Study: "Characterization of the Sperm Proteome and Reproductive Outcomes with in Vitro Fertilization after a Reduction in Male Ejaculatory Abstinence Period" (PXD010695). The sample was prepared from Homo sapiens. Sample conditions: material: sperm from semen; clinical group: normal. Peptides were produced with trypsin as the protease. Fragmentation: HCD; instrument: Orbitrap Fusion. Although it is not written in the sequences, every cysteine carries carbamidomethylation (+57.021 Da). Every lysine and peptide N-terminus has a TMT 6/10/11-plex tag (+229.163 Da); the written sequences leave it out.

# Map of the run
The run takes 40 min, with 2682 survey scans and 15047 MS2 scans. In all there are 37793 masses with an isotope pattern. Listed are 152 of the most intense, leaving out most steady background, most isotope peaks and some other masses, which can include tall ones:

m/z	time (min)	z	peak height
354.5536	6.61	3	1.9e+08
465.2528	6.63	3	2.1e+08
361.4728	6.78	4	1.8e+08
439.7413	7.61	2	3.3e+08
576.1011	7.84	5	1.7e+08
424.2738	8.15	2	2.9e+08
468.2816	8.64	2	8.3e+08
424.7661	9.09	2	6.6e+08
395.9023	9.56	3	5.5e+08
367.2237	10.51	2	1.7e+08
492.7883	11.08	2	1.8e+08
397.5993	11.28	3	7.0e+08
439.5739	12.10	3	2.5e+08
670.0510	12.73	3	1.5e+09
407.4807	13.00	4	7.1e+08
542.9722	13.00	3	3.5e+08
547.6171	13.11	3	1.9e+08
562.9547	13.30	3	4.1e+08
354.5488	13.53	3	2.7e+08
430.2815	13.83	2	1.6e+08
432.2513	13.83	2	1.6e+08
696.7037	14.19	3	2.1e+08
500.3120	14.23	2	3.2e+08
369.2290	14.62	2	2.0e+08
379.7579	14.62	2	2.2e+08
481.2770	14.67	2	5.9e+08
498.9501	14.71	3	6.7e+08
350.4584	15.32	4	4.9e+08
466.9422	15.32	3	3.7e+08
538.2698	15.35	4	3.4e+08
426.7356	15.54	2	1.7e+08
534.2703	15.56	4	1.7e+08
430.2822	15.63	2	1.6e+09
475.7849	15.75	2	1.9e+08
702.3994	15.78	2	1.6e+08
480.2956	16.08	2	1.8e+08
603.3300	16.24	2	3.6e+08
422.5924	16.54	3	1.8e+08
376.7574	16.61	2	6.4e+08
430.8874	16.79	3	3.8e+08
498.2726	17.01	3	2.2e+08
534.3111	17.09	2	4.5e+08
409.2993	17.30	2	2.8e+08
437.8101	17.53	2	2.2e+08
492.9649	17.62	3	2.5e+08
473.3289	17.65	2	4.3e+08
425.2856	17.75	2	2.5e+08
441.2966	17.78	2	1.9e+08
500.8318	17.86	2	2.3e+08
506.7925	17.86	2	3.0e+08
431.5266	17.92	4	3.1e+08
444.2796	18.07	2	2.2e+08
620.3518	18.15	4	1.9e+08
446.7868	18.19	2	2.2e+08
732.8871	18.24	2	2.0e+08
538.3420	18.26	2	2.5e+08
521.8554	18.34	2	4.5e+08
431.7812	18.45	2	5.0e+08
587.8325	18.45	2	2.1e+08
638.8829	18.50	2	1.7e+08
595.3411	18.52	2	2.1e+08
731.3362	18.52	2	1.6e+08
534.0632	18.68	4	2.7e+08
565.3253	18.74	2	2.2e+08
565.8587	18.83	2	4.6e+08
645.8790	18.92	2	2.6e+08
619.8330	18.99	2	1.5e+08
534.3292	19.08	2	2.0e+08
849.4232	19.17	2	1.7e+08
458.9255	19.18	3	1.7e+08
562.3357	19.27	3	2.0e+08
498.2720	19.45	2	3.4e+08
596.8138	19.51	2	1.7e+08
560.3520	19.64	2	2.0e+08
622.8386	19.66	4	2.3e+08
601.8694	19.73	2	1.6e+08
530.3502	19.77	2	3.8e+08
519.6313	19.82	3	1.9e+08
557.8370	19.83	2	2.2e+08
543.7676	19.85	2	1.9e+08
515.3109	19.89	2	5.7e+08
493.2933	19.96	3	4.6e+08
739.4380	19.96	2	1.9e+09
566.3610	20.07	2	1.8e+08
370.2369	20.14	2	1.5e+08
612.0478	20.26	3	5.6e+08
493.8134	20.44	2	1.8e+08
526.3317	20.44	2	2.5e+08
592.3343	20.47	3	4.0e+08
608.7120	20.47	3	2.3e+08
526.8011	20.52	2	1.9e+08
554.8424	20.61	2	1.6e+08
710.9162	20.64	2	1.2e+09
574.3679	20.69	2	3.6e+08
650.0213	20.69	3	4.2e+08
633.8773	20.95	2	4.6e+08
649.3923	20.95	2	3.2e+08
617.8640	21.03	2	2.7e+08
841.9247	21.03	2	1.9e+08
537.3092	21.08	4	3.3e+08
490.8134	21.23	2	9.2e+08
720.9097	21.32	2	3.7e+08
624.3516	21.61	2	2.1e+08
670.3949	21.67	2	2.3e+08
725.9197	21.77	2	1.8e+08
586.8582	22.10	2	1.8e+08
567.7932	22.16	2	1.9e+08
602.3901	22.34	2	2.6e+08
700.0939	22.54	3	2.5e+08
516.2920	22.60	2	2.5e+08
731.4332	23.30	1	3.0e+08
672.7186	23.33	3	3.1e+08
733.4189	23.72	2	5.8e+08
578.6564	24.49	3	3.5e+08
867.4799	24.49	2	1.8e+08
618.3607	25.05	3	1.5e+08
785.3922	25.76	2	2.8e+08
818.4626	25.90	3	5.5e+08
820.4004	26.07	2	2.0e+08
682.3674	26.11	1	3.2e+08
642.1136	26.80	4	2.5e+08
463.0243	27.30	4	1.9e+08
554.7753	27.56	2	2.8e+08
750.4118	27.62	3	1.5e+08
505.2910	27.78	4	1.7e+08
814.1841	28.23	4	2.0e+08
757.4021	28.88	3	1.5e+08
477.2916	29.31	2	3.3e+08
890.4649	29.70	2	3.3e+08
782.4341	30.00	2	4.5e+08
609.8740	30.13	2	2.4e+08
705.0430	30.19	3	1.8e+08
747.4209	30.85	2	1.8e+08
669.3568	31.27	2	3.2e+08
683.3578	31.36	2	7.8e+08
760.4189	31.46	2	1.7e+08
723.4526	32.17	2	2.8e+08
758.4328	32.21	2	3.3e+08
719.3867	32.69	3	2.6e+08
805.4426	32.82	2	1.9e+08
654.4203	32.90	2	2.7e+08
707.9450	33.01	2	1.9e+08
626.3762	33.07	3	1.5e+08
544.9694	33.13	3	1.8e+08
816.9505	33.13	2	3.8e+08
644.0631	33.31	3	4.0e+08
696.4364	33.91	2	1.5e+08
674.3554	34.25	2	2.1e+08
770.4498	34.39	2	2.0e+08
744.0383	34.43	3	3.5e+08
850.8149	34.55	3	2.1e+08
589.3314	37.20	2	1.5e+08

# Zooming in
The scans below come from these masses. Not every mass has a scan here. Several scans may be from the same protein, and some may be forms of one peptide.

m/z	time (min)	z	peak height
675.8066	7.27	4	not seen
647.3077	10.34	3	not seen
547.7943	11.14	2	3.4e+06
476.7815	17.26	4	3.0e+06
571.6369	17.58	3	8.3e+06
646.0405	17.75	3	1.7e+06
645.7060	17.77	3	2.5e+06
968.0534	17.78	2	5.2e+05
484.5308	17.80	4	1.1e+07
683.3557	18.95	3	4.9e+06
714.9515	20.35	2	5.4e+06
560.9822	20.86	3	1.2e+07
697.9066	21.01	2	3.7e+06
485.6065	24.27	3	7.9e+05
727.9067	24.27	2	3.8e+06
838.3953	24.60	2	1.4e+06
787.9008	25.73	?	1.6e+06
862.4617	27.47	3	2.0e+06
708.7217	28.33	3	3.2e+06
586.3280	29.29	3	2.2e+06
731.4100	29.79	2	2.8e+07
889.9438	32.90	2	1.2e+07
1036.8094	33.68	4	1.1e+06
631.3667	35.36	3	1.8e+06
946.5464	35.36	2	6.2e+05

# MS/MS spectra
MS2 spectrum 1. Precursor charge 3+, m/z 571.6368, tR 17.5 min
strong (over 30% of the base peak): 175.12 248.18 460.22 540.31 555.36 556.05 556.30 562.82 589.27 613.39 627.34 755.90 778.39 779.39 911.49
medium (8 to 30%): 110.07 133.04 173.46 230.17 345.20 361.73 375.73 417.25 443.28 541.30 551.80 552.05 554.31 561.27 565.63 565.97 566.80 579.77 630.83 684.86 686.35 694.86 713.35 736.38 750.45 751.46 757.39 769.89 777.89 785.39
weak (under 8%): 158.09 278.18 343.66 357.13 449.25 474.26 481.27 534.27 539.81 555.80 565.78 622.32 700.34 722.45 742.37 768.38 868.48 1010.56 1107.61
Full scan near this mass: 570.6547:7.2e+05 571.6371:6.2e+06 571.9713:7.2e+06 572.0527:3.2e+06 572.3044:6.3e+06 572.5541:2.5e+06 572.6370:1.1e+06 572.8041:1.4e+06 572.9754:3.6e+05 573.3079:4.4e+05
Candidates, best first:
1) DDEPVCGRPLGIR [firm]
Source protein: Adipocyte plasma membrane-associated protein (APMAP, Q9HDC9)
Identified fragments: [(133.04, "imm. C(cam)"), (158.09, "y1-17"), (175.12, "y1"), (230.17, "whole tag"), (278.18, "y5^2"), (345.20, "b1"), (460.22, "b2"), (554.31, "y10-17^2"), (555.36, "y5"), (561.27, "a3"), (562.82, "y10^2"), (565.63, "parent-18^3"), (565.97, "parent-18^3+i"), (579.77, "b8^2"), (589.27, "b3"), (627.34, "y11^2"), (713.35, "b11^2"), (751.46, "y7-17"), (757.39, "a5"), (769.89, "b12^2"), (785.39, "b5"), (911.49, "y8-17"), (1010.56, "y9-17"), (1107.61, "y10-17")]

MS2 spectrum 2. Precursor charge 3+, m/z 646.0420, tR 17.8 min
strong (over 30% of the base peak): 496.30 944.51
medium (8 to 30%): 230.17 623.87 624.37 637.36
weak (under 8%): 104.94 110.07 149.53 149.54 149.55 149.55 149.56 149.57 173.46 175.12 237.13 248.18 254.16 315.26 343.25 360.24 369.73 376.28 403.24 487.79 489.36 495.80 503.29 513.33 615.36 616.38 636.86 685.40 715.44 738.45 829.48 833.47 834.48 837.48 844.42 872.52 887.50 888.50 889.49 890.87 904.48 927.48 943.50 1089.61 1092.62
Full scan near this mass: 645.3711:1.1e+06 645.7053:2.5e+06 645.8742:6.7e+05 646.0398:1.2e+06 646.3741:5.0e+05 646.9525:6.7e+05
Candidates, best first:
1) ICLVNDPRPQHK isolated at M+1 [firm]
Source protein: Bleomycin hydrolase (BLMH, Q13867)
Identified fragments: [(110.07, "imm. H"), (230.17, "whole tag"), (254.16, "int(PR)"), (315.26, "a1"), (343.25, "b1"), (369.73, "y4^2"), (376.28, "y1"), (487.79, "y6-17^2"), (496.30, "y6^2"), (503.29, "b2"), (513.33, "y2"), (616.38, "b3"), (624.37, "y3-17"), (715.44, "b4"), (738.45, "y4"), (829.48, "b5"), (927.48, "b6-17"), (944.51, "b6")]

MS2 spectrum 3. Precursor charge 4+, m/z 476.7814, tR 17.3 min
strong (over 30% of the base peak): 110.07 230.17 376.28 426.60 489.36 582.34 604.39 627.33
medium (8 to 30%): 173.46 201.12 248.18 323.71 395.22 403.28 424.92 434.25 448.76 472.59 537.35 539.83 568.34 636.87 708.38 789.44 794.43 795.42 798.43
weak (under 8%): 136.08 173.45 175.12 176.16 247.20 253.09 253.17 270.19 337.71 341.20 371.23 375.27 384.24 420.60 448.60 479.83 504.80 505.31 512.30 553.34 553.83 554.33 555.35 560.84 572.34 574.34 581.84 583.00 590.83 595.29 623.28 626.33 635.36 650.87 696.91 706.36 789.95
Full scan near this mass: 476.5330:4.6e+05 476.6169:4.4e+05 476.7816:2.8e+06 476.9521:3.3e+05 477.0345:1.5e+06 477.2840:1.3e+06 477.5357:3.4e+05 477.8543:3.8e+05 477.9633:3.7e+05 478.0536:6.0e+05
Candidates, best first:
1) PGQDIRPIGHDIK [firm]
Source protein: Gephyrin (GPHN, Q9NQX3)
Identified fragments: [(110.07, "imm. H"), (230.17, "whole tag"), (253.09, "int(HD)"), (270.19, "int(IR)"), (371.23, "y4^2"), (376.28, "y1"), (384.24, "b2"), (426.60, "y9^3"), (434.25, "b10^3"), (448.76, "b6^2"), (472.59, "b11^3"), (489.36, "y2"), (504.80, "y7^2"), (512.30, "b3"), (553.83, "b8^2"), (554.33, "b8^2+i"), (574.34, "y8-17^2"), (582.34, "b9^2"), (604.39, "y3"), (627.33, "b4"), (650.87, "b10^2"), (696.91, "y10^2"), (708.38, "b11^2")]

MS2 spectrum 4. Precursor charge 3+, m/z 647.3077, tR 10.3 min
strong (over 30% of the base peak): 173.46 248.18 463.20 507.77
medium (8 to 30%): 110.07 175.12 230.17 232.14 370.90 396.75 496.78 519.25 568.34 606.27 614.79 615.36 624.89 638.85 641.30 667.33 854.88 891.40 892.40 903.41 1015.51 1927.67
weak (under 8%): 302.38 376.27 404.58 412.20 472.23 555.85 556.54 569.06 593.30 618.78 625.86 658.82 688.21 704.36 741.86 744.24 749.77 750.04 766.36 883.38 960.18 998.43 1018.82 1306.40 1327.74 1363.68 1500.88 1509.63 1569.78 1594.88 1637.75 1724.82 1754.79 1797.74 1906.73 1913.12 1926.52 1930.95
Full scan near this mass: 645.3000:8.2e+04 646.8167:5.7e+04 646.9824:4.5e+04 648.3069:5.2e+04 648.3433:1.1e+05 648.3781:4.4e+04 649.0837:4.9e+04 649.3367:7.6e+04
Candidates, best first: no reliable match

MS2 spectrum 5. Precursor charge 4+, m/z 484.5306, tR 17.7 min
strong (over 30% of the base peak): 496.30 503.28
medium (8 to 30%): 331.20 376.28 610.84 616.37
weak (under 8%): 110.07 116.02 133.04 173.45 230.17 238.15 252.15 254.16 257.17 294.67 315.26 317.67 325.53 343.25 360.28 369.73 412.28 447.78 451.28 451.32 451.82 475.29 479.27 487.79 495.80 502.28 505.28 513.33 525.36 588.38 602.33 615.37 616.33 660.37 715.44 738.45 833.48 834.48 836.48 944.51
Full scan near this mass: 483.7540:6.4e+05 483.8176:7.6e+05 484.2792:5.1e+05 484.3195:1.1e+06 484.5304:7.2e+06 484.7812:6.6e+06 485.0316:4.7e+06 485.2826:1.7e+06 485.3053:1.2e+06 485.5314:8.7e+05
Candidates, best first:
1) ICLVNDPRPQHK [firm]
Source protein: Bleomycin hydrolase (BLMH, Q13867)
Identified fragments: [(110.07, "imm. H"), (133.04, "imm. C(cam)"), (230.17, "whole tag"), (254.16, "int(PR)"), (257.17, "y2^2"), (315.26, "a1"), (331.20, "y6^3"), (343.25, "b1"), (369.73, "y4^2"), (376.28, "y1"), (447.78, "y5^2"), (475.29, "a2"), (479.27, "int(PRPQ)"), (487.79, "y6-17^2"), (496.30, "y6^2"), (503.28, "b2"), (513.33, "y2"), (588.38, "a3"), (602.33, "y8-17^2"), (610.84, "y8^2"), (616.37, "b3"), (660.37, "y9^2"), (715.44, "b4"), (738.45, "y4"), (944.51, "b6")]

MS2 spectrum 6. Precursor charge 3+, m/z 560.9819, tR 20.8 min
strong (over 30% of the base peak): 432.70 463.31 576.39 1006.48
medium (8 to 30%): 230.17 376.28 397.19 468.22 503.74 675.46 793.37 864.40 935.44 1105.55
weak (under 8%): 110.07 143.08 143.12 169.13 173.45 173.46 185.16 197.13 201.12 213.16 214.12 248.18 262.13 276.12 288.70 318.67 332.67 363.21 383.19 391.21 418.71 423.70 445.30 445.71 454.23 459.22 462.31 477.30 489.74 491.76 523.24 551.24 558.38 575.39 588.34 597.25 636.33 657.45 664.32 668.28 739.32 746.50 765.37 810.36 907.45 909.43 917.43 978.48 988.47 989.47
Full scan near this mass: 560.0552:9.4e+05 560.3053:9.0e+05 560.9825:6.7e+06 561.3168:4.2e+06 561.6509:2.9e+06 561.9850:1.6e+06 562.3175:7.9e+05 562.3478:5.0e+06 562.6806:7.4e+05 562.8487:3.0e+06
Candidates, best first: not identified

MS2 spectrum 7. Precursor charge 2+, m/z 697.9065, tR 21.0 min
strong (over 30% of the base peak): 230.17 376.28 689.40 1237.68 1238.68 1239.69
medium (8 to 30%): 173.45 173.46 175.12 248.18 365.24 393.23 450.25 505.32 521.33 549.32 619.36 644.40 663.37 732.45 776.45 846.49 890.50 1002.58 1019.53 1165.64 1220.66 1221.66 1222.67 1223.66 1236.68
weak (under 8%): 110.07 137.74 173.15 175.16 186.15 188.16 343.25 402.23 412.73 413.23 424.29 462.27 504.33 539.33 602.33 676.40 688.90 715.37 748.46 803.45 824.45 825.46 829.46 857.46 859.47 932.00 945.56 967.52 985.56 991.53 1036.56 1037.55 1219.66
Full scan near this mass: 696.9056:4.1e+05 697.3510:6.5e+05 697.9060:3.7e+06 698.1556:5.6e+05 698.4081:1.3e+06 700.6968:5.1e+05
Candidates, best first:
1) YGVNLNEK [firm]
Source protein: Ankyrin repeat domain-containing protein 45 (ANKRD45, Q5TZF3)
Identified fragments: [(230.17, "whole tag"), (365.24, "a1"), (376.28, "y1"), (393.23, "b1"), (450.25, "b2"), (505.32, "y2"), (521.33, "a3"), (549.32, "b3"), (602.33, "y3-17"), (619.36, "y3"), (663.37, "b4"), (688.90, "parent-18^2"), (689.40, "parent-17^2"), (732.45, "y4"), (748.46, "a5"), (776.45, "b5"), (829.46, "y5-17"), (846.49, "y5"), (890.50, "b6"), (945.56, "y6"), (985.56, "y7-17"), (991.53, "a7"), (1002.58, "y7"), (1019.53, "b7")]

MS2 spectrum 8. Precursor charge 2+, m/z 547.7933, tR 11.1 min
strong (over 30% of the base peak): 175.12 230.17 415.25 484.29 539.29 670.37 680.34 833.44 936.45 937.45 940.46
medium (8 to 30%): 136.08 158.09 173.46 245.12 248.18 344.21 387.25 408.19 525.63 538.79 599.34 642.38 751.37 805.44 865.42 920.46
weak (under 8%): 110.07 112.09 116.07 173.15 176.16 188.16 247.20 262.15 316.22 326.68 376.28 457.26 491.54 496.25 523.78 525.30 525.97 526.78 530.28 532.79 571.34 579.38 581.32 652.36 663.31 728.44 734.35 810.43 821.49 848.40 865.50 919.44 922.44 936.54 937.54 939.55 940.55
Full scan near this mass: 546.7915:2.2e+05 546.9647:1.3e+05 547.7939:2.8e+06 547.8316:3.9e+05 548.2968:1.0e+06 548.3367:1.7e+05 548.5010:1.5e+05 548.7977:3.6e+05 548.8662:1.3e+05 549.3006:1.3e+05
Candidates, best first:
1) NAPSAYSR [firm]
Source protein: Engulfment and cell motility protein 3 (ELMO3, Q96BJ8)
Identified fragments: [(112.09, "imm. R-17"), (136.08, "imm. Y"), (158.09, "y1-17"), (175.12, "y1"), (230.17, "whole tag"), (245.12, "y2-17"), (262.15, "y2"), (316.22, "a1"), (344.21, "b1"), (387.25, "a2"), (408.19, "y3-17"), (415.25, "b2"), (496.25, "y4"), (538.79, "parent-18^2"), (539.29, "parent-17^2"), (571.34, "a4"), (581.32, "b4-18"), (599.34, "b4"), (642.38, "a5"), (652.36, "b5-18"), (663.31, "y6-17"), (670.37, "b5"), (680.34, "y6"), (734.35, "y7-17"), (751.37, "y7"), (805.44, "a6"), (833.44, "b6"), (920.46, "b7")]

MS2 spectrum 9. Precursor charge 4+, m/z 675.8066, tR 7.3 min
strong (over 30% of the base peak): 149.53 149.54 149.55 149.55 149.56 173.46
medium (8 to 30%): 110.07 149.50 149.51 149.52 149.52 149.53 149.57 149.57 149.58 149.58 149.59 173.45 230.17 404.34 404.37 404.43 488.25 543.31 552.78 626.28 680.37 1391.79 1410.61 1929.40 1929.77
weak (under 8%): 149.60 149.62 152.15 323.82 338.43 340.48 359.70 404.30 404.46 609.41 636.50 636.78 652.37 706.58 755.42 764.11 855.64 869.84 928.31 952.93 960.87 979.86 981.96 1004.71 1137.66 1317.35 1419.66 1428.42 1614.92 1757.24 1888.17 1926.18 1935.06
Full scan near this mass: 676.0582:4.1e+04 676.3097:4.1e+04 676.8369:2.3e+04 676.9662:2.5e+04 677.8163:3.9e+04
Candidates, best first: no reliable match

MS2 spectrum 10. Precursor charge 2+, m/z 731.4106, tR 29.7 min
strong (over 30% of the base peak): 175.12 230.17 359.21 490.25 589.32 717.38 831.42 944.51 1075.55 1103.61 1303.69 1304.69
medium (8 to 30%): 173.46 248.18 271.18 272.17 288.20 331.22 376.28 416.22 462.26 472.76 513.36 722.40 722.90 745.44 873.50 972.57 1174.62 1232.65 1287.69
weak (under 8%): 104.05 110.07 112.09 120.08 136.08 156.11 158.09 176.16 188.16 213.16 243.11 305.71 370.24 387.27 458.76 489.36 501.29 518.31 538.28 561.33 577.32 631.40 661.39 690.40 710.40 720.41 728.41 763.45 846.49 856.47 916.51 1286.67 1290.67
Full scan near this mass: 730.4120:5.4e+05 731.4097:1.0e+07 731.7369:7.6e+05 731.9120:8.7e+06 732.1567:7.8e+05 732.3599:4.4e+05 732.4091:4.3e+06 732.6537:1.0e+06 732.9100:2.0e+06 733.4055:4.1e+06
Candidates, best first:
1) EMVQNLMVLR [firm]
Source protein: Glucose-6-phosphate 1-dehydrogenase (G6PD, P11413)
Identified fragments: [(104.05, "imm. M"), (112.09, "imm. R-17"), (158.09, "y1-17"), (175.12, "y1"), (213.16, "int(VL)"), (230.17, "whole tag"), (243.11, "int(QN)"), (271.18, "y2-17"), (288.20, "y2"), (331.22, "a1"), (359.21, "b1"), (370.24, "y3-17"), (387.27, "y3"), (462.26, "a2"), (490.25, "b2"), (501.29, "y4-17"), (518.31, "y4"), (561.33, "a3"), (589.32, "b3"), (631.40, "y5"), (717.38, "b4"), (722.40, "parent-18^2"), (722.90, "parent-17^2"), (728.41, "y6-17"), (745.44, "y6"), (831.42, "b5"), (856.47, "y7-17"), (873.50, "y7"), (916.51, "a6"), (944.51, "b6"), (972.57, "y8"), (1075.55, "b7"), (1103.61, "y9"), (1174.62, "b8")]

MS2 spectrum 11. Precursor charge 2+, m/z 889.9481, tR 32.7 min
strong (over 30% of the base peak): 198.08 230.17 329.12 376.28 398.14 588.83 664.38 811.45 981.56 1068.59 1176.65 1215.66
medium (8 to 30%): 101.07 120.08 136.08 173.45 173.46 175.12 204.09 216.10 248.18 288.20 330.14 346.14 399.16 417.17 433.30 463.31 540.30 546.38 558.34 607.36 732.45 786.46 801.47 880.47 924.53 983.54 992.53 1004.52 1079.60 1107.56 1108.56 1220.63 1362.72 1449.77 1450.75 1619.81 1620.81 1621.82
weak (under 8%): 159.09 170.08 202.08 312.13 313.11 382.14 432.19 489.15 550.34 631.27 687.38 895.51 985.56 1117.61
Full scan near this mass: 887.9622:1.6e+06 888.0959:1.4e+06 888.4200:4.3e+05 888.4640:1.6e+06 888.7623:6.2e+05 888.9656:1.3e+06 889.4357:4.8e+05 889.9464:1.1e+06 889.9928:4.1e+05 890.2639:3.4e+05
Candidates, best first: no confident match

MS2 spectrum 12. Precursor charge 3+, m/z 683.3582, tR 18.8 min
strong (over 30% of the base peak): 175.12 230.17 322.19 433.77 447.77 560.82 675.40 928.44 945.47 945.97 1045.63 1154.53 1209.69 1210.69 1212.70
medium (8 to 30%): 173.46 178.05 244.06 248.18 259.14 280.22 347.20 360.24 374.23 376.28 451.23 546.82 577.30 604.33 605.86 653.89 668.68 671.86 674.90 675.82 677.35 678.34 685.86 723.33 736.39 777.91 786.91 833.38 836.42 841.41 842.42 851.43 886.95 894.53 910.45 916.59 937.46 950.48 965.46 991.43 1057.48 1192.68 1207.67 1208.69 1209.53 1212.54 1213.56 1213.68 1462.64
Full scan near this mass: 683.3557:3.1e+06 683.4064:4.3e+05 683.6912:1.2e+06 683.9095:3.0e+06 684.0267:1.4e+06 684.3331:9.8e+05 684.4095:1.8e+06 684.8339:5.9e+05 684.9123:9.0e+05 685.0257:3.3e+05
Candidates, best first:
1) KCFPESYTTEATR [firm]
Source protein: Bleomycin hydrolase (BLMH, Q13867)
Identified fragments: [(175.12, "y1"), (230.17, "whole tag"), (259.14, "y2-17"), (347.20, "y3"), (374.23, "b2^2"), (447.77, "b3^2"), (560.82, "b5^2"), (577.30, "y5"), (604.33, "b6^2"), (677.35, "parent-18^3"), (678.34, "y6"), (685.86, "b7^2"), (736.39, "b8^2"), (777.91, "b9-18^2"), (786.91, "b9^2"), (841.41, "y7"), (842.42, "b10-18^2"), (851.43, "b10^2"), (886.95, "b11^2"), (894.53, "b3"), (928.44, "y8"), (1057.48, "y9"), (1154.53, "y10")]

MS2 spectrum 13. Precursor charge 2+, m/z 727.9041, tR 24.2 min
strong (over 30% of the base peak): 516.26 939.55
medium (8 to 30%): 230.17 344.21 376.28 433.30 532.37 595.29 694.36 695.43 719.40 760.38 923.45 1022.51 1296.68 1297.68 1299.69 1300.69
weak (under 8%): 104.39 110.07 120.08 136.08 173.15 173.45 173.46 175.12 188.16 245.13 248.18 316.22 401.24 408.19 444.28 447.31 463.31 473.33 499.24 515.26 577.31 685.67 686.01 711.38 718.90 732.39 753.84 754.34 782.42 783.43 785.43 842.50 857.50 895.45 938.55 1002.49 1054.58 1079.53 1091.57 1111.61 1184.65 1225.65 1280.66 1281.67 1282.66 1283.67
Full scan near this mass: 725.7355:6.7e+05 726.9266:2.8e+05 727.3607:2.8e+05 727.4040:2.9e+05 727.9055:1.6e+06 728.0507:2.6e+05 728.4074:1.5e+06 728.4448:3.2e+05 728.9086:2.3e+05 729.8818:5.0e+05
Candidates, best first:
1) NGDPFYVGK [firm]
Source protein: Doublecortin domain-containing protein 2C (DCDC2C, A8MYV0)
Identified fragments: [(120.08, "imm. F"), (136.08, "imm. Y"), (230.17, "whole tag"), (245.13, "int(PF)"), (316.22, "a1"), (344.21, "b1"), (376.28, "y1"), (401.24, "b2"), (408.19, "int(PFY)"), (433.30, "y2"), (499.24, "b3-17"), (516.26, "b3"), (532.37, "y3"), (695.43, "y4"), (718.90, "parent-18^2"), (719.40, "parent-17^2"), (732.39, "a5"), (760.38, "b5"), (842.50, "y5"), (895.45, "a6"), (923.45, "b6"), (939.55, "y6"), (1022.51, "b7"), (1054.58, "y7"), (1079.53, "b8"), (1111.61, "y8")]

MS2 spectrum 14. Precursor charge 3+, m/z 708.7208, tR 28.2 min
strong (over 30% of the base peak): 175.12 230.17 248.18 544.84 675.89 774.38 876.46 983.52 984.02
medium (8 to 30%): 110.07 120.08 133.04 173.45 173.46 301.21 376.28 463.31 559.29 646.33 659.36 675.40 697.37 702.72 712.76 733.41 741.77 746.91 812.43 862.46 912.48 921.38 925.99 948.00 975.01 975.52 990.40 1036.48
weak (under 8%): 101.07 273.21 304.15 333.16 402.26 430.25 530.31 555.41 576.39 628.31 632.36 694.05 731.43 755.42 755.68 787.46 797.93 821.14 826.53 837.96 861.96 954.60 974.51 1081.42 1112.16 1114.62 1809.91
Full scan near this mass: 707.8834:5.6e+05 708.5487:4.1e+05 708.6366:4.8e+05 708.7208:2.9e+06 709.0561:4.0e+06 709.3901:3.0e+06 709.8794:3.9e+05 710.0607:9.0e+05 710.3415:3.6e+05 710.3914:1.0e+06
Candidates, best first:
1) ATQEDFDKVMQVVR [firm]
Source protein: Engulfment and cell motility protein 3 (ELMO3, Q96BJ8)
Identified fragments: [(101.07, "imm. Q"), (120.08, "imm. F"), (175.12, "y1"), (230.17, "whole tag"), (273.21, "a1"), (301.21, "b1"), (402.26, "b2"), (530.31, "b3"), (544.84, "y7^2"), (632.36, "y5"), (659.36, "b4"), (675.89, "y9^2"), (697.37, "b8^2"), (702.72, "parent-18^3"), (731.43, "y6"), (733.41, "y10^2"), (746.91, "b9^2"), (774.38, "b5"), (797.93, "y11^2"), (812.43, "b10^2"), (861.96, "y12^2"), (862.46, "y12^2+i"), (876.46, "b11^2"), (912.48, "y13^2"), (925.99, "b12^2"), (975.52, "b13^2"), (1036.48, "b7")]

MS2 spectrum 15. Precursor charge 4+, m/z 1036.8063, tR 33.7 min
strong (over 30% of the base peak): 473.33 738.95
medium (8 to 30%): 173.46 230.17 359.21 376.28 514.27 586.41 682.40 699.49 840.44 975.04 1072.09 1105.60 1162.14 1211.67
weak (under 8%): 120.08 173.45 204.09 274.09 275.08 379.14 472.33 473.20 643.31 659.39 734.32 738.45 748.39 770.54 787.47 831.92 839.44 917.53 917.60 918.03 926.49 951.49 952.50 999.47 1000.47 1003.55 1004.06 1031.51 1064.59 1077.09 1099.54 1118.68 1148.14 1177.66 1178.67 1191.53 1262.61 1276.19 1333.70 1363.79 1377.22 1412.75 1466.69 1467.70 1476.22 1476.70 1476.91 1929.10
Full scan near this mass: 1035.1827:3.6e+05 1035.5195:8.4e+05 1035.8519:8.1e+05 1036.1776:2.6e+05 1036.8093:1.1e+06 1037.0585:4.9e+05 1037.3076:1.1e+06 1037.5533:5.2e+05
Candidates, best first:
1) EPPPVKQELPPYN(+0.98)GFGLVEDSAQNCFALIPK isolated at M+1 [good]
Source protein: EF-hand domain-containing protein 1 (EFHC1, Q5JVL4)
Identified fragments: [(120.08, "imm. F"), (230.17, "whole tag"), (275.08, "int(NC)"), (359.21, "b1"), (376.28, "y1"), (379.14, "int(CFA)"), (473.20, "int(PPYN(+0.98))"), (473.33, "y2"), (586.41, "y3"), (682.40, "b8^2"), (699.49, "y4"), (738.95, "b9^2"), (770.54, "y5"), (787.47, "b10^2"), (917.53, "b12^2"), (917.60, "y6"), (918.03, "b12^2+i"), (975.04, "b13^2"), (1003.55, "b14^2"), (1004.06, "b14^2+i"), (1077.09, "b15^2"), (1105.60, "b16^2"), (1162.14, "b17^2"), (1211.67, "b18^2"), (1276.19, "b19^2"), (1333.70, "b20^2"), (1363.79, "b8"), (1377.22, "b21^2"), (1412.75, "b22^2")]

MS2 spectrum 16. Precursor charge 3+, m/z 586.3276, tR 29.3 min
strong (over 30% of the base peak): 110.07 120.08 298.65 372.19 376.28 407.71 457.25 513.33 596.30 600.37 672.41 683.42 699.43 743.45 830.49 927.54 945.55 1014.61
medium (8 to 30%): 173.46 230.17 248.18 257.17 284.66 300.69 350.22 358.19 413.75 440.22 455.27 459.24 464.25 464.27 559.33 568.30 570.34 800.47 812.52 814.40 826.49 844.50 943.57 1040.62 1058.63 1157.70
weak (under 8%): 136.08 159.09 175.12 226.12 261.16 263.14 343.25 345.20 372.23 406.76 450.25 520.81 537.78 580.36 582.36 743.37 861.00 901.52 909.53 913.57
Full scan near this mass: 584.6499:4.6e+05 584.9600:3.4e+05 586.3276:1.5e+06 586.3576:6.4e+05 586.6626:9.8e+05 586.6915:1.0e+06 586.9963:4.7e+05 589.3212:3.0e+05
Candidates, best first:
1) DNHFAIFIIPQGR [firm]
Source protein: eEF1A lysine and N-terminal methyltransferase (METTL13, Q8N6R0)
Identified fragments: [(110.07, "imm. H"), (120.08, "imm. F"), (175.12, "y1"), (226.12, "int(PQ)"), (230.17, "whole tag"), (261.16, "int(IF)"), (298.65, "b3^2"), (345.20, "b1"), (372.19, "b4^2"), (407.71, "b5^2"), (440.22, "y4-17"), (457.25, "y4"), (459.24, "b2"), (464.25, "b6^2"), (537.78, "b7^2"), (568.30, "a3"), (570.34, "y5"), (596.30, "b3"), (683.42, "y6"), (743.37, "b4"), (814.40, "b5"), (830.49, "y7"), (943.57, "y8"), (1014.61, "y9")]
Likely co-fragmented peptide: LESIATTLVSHK (3+), giving y1 376.28, y2 513.33, b3 559.33, y3 600.37, b4 672.41, y4 699.43, b5 743.45, y5 812.52, b6 844.50, y6 913.57, b7 945.55, b8 1058.63, b9 1157.70

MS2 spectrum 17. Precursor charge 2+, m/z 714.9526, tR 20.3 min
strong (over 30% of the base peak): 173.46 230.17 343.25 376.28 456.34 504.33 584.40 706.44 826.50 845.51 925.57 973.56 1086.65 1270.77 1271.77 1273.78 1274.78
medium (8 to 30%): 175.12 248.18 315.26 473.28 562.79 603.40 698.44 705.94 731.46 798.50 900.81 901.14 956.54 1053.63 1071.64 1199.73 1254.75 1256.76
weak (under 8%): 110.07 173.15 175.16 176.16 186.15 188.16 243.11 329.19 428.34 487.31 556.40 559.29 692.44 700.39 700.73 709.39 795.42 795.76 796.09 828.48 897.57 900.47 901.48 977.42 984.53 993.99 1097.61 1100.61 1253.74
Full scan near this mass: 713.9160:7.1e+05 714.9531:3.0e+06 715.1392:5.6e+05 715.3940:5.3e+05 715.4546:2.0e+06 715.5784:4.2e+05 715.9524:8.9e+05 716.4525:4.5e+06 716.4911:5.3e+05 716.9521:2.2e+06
Candidates, best first:
1) LLQNQVQK [firm]
Source protein: Lamin tail domain-containing protein 2 (LMNTD2, Q8IXW0)
Identified fragments: [(230.17, "whole tag"), (243.11, "int(QN)"), (315.26, "a1"), (343.25, "b1"), (376.28, "y1"), (428.34, "a2"), (456.34, "b2"), (487.31, "y2-17"), (504.33, "y2"), (556.40, "a3"), (584.40, "b3"), (603.40, "y3"), (698.44, "b4"), (705.94, "parent-18^2"), (706.44, "parent-17^2"), (731.46, "y4"), (798.50, "a5"), (826.50, "b5"), (828.48, "y5-17"), (845.51, "y5"), (897.57, "a6"), (925.57, "b6"), (956.54, "y6-17"), (973.56, "y6"), (1053.63, "b7"), (1086.65, "y7")]

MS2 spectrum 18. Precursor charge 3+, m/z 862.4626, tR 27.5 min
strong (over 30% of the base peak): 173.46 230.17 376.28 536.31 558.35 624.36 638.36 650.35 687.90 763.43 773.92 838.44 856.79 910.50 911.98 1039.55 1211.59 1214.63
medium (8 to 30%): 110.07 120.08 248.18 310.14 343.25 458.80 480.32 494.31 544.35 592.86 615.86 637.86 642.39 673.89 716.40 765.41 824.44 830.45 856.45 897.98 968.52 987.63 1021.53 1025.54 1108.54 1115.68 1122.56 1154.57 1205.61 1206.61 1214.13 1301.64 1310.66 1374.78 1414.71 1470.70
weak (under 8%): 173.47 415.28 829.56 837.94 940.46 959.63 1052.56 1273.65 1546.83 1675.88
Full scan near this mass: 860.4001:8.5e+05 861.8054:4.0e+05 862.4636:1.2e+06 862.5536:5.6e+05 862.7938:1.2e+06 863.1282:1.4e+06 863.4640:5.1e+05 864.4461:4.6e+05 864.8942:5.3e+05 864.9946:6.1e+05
Candidates, best first:
1) LKESAQCVGDEFLNCK [firm]
Source protein: Sorting nexin-8 (SNX8, Q9Y5X2)
Identified fragments: [(120.08, "imm. F"), (230.17, "whole tag"), (343.25, "b1"), (376.28, "y1"), (415.28, "b3^2"), (458.80, "b4^2"), (494.31, "b5^2"), (536.31, "y2"), (558.35, "b6^2"), (638.36, "b7^2"), (650.35, "y3"), (687.90, "b8^2"), (716.40, "b9^2"), (763.43, "y4"), (773.92, "b10^2"), (829.56, "b3"), (838.44, "b11^2"), (856.45, "parent-18^3"), (856.79, "parent-17^3"), (910.50, "y5"), (911.98, "b12^2"), (959.63, "a5"), (968.52, "b13^2"), (987.63, "b5"), (1021.53, "y6-18"), (1025.54, "b14^2"), (1039.55, "y6"), (1115.68, "b6"), (1154.57, "y7"), (1211.59, "y8"), (1310.66, "y9"), (1374.78, "b8"), (1470.70, "y10"), (1546.83, "b10"), (1675.88, "b11")]

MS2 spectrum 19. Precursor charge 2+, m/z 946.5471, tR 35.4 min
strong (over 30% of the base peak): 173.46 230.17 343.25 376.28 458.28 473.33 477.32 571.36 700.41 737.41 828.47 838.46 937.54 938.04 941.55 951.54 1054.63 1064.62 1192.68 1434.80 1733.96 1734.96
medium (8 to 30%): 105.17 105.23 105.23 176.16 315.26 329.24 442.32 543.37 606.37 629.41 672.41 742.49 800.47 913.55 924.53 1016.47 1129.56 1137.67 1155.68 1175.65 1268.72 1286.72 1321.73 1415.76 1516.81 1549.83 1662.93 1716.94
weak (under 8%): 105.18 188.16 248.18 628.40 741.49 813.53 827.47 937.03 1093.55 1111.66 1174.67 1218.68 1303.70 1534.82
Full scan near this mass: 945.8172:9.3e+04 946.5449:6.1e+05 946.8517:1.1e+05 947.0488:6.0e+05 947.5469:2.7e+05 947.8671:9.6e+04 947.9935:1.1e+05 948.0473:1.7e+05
Candidates, best first:
1) LDLEQLLTMETK [firm]
Source protein: Engulfment and cell motility protein 3 (ELMO3, Q96BJ8)
Identified fragments: [(230.17, "whole tag"), (315.26, "a1"), (343.25, "b1"), (376.28, "y1"), (458.28, "b2"), (477.32, "y2"), (543.37, "a3"), (571.36, "b3"), (606.37, "y3"), (672.41, "a4"), (700.41, "b4"), (737.41, "y4"), (800.47, "a5"), (828.47, "b5"), (838.46, "y5"), (913.55, "a6"), (924.53, "b6-17"), (937.54, "parent-18^2"), (938.04, "parent-17^2"), (941.55, "b6"), (951.54, "y6"), (1054.63, "b7"), (1064.62, "y7"), (1137.67, "b8-18"), (1155.68, "b8"), (1174.67, "y8-18"), (1175.65, "y8-17"), (1192.68, "y8"), (1268.72, "b9-18"), (1286.72, "b9"), (1303.70, "y9-18"), (1321.73, "y9"), (1415.76, "b10"), (1434.80, "y10"), (1516.81, "b11"), (1549.83, "y11")]

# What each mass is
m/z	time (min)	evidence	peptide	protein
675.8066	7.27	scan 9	unlabelled	-
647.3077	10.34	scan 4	unlabelled	-
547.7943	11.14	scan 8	NAPSAYSR	ELMO3
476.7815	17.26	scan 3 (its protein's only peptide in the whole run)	PGQDIRPIGHDIK	GPHN (rests on one peptide)
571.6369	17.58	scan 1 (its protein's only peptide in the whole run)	DDEPVCGRPLGIR	APMAP (rests on one peptide)
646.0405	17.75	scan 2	ICLVNDPRPQHK isolated at M+1	BLMH
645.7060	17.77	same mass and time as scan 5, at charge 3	ICLVNDPRPQHK	BLMH
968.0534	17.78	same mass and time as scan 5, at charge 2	ICLVNDPRPQHK	BLMH
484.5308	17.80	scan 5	ICLVNDPRPQHK	BLMH
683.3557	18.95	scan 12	KCFPESYTTEATR	BLMH
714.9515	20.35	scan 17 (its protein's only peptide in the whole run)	LLQNQVQK	LMNTD2 (rests on one peptide)
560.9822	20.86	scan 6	unlabelled	-
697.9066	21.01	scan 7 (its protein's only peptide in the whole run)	YGVNLNEK	ANKRD45 (rests on one peptide)
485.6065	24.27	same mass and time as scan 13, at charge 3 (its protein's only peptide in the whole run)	NGDPFYVGK	DCDC2C (rests on one peptide)
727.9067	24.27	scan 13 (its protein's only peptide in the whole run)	NGDPFYVGK	DCDC2C (rests on one peptide)
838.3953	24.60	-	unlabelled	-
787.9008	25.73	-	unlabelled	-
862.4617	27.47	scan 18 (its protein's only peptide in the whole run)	LKESAQCVGDEFLNCK	SNX8 (rests on one peptide)
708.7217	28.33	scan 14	ATQEDFDKVMQVVR	ELMO3
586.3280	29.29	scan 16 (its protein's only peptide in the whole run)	DNHFAIFIIPQGR	METTL13 (rests on one peptide)
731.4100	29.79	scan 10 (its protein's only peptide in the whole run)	EMVQNLMVLR	G6PD (rests on one peptide)
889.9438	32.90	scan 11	unlabelled	-
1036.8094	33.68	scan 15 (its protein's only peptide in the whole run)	EPPPVKQELPPYN(+0.98)GFGLVEDSAQNCFALIPK isolated at M+1	EFHC1 (rests on one peptide)
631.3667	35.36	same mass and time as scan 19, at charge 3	LDLEQLLTMETK	ELMO3
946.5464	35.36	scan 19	LDLEQLLTMETK	ELMO3

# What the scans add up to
- Scans 2, 5 and 12: 2 peptides of Bleomycin hydrolase (BLMH, Q13867). These scans cover residues 163-175 and 268-279 of its 455 residues.
- Scans 8, 14 and 19: 3 peptides of Engulfment and cell motility protein 3 (ELMO3, Q96BJ8). These scans cover residues 377-384, 459-472 and 673-684 of its 720 residues.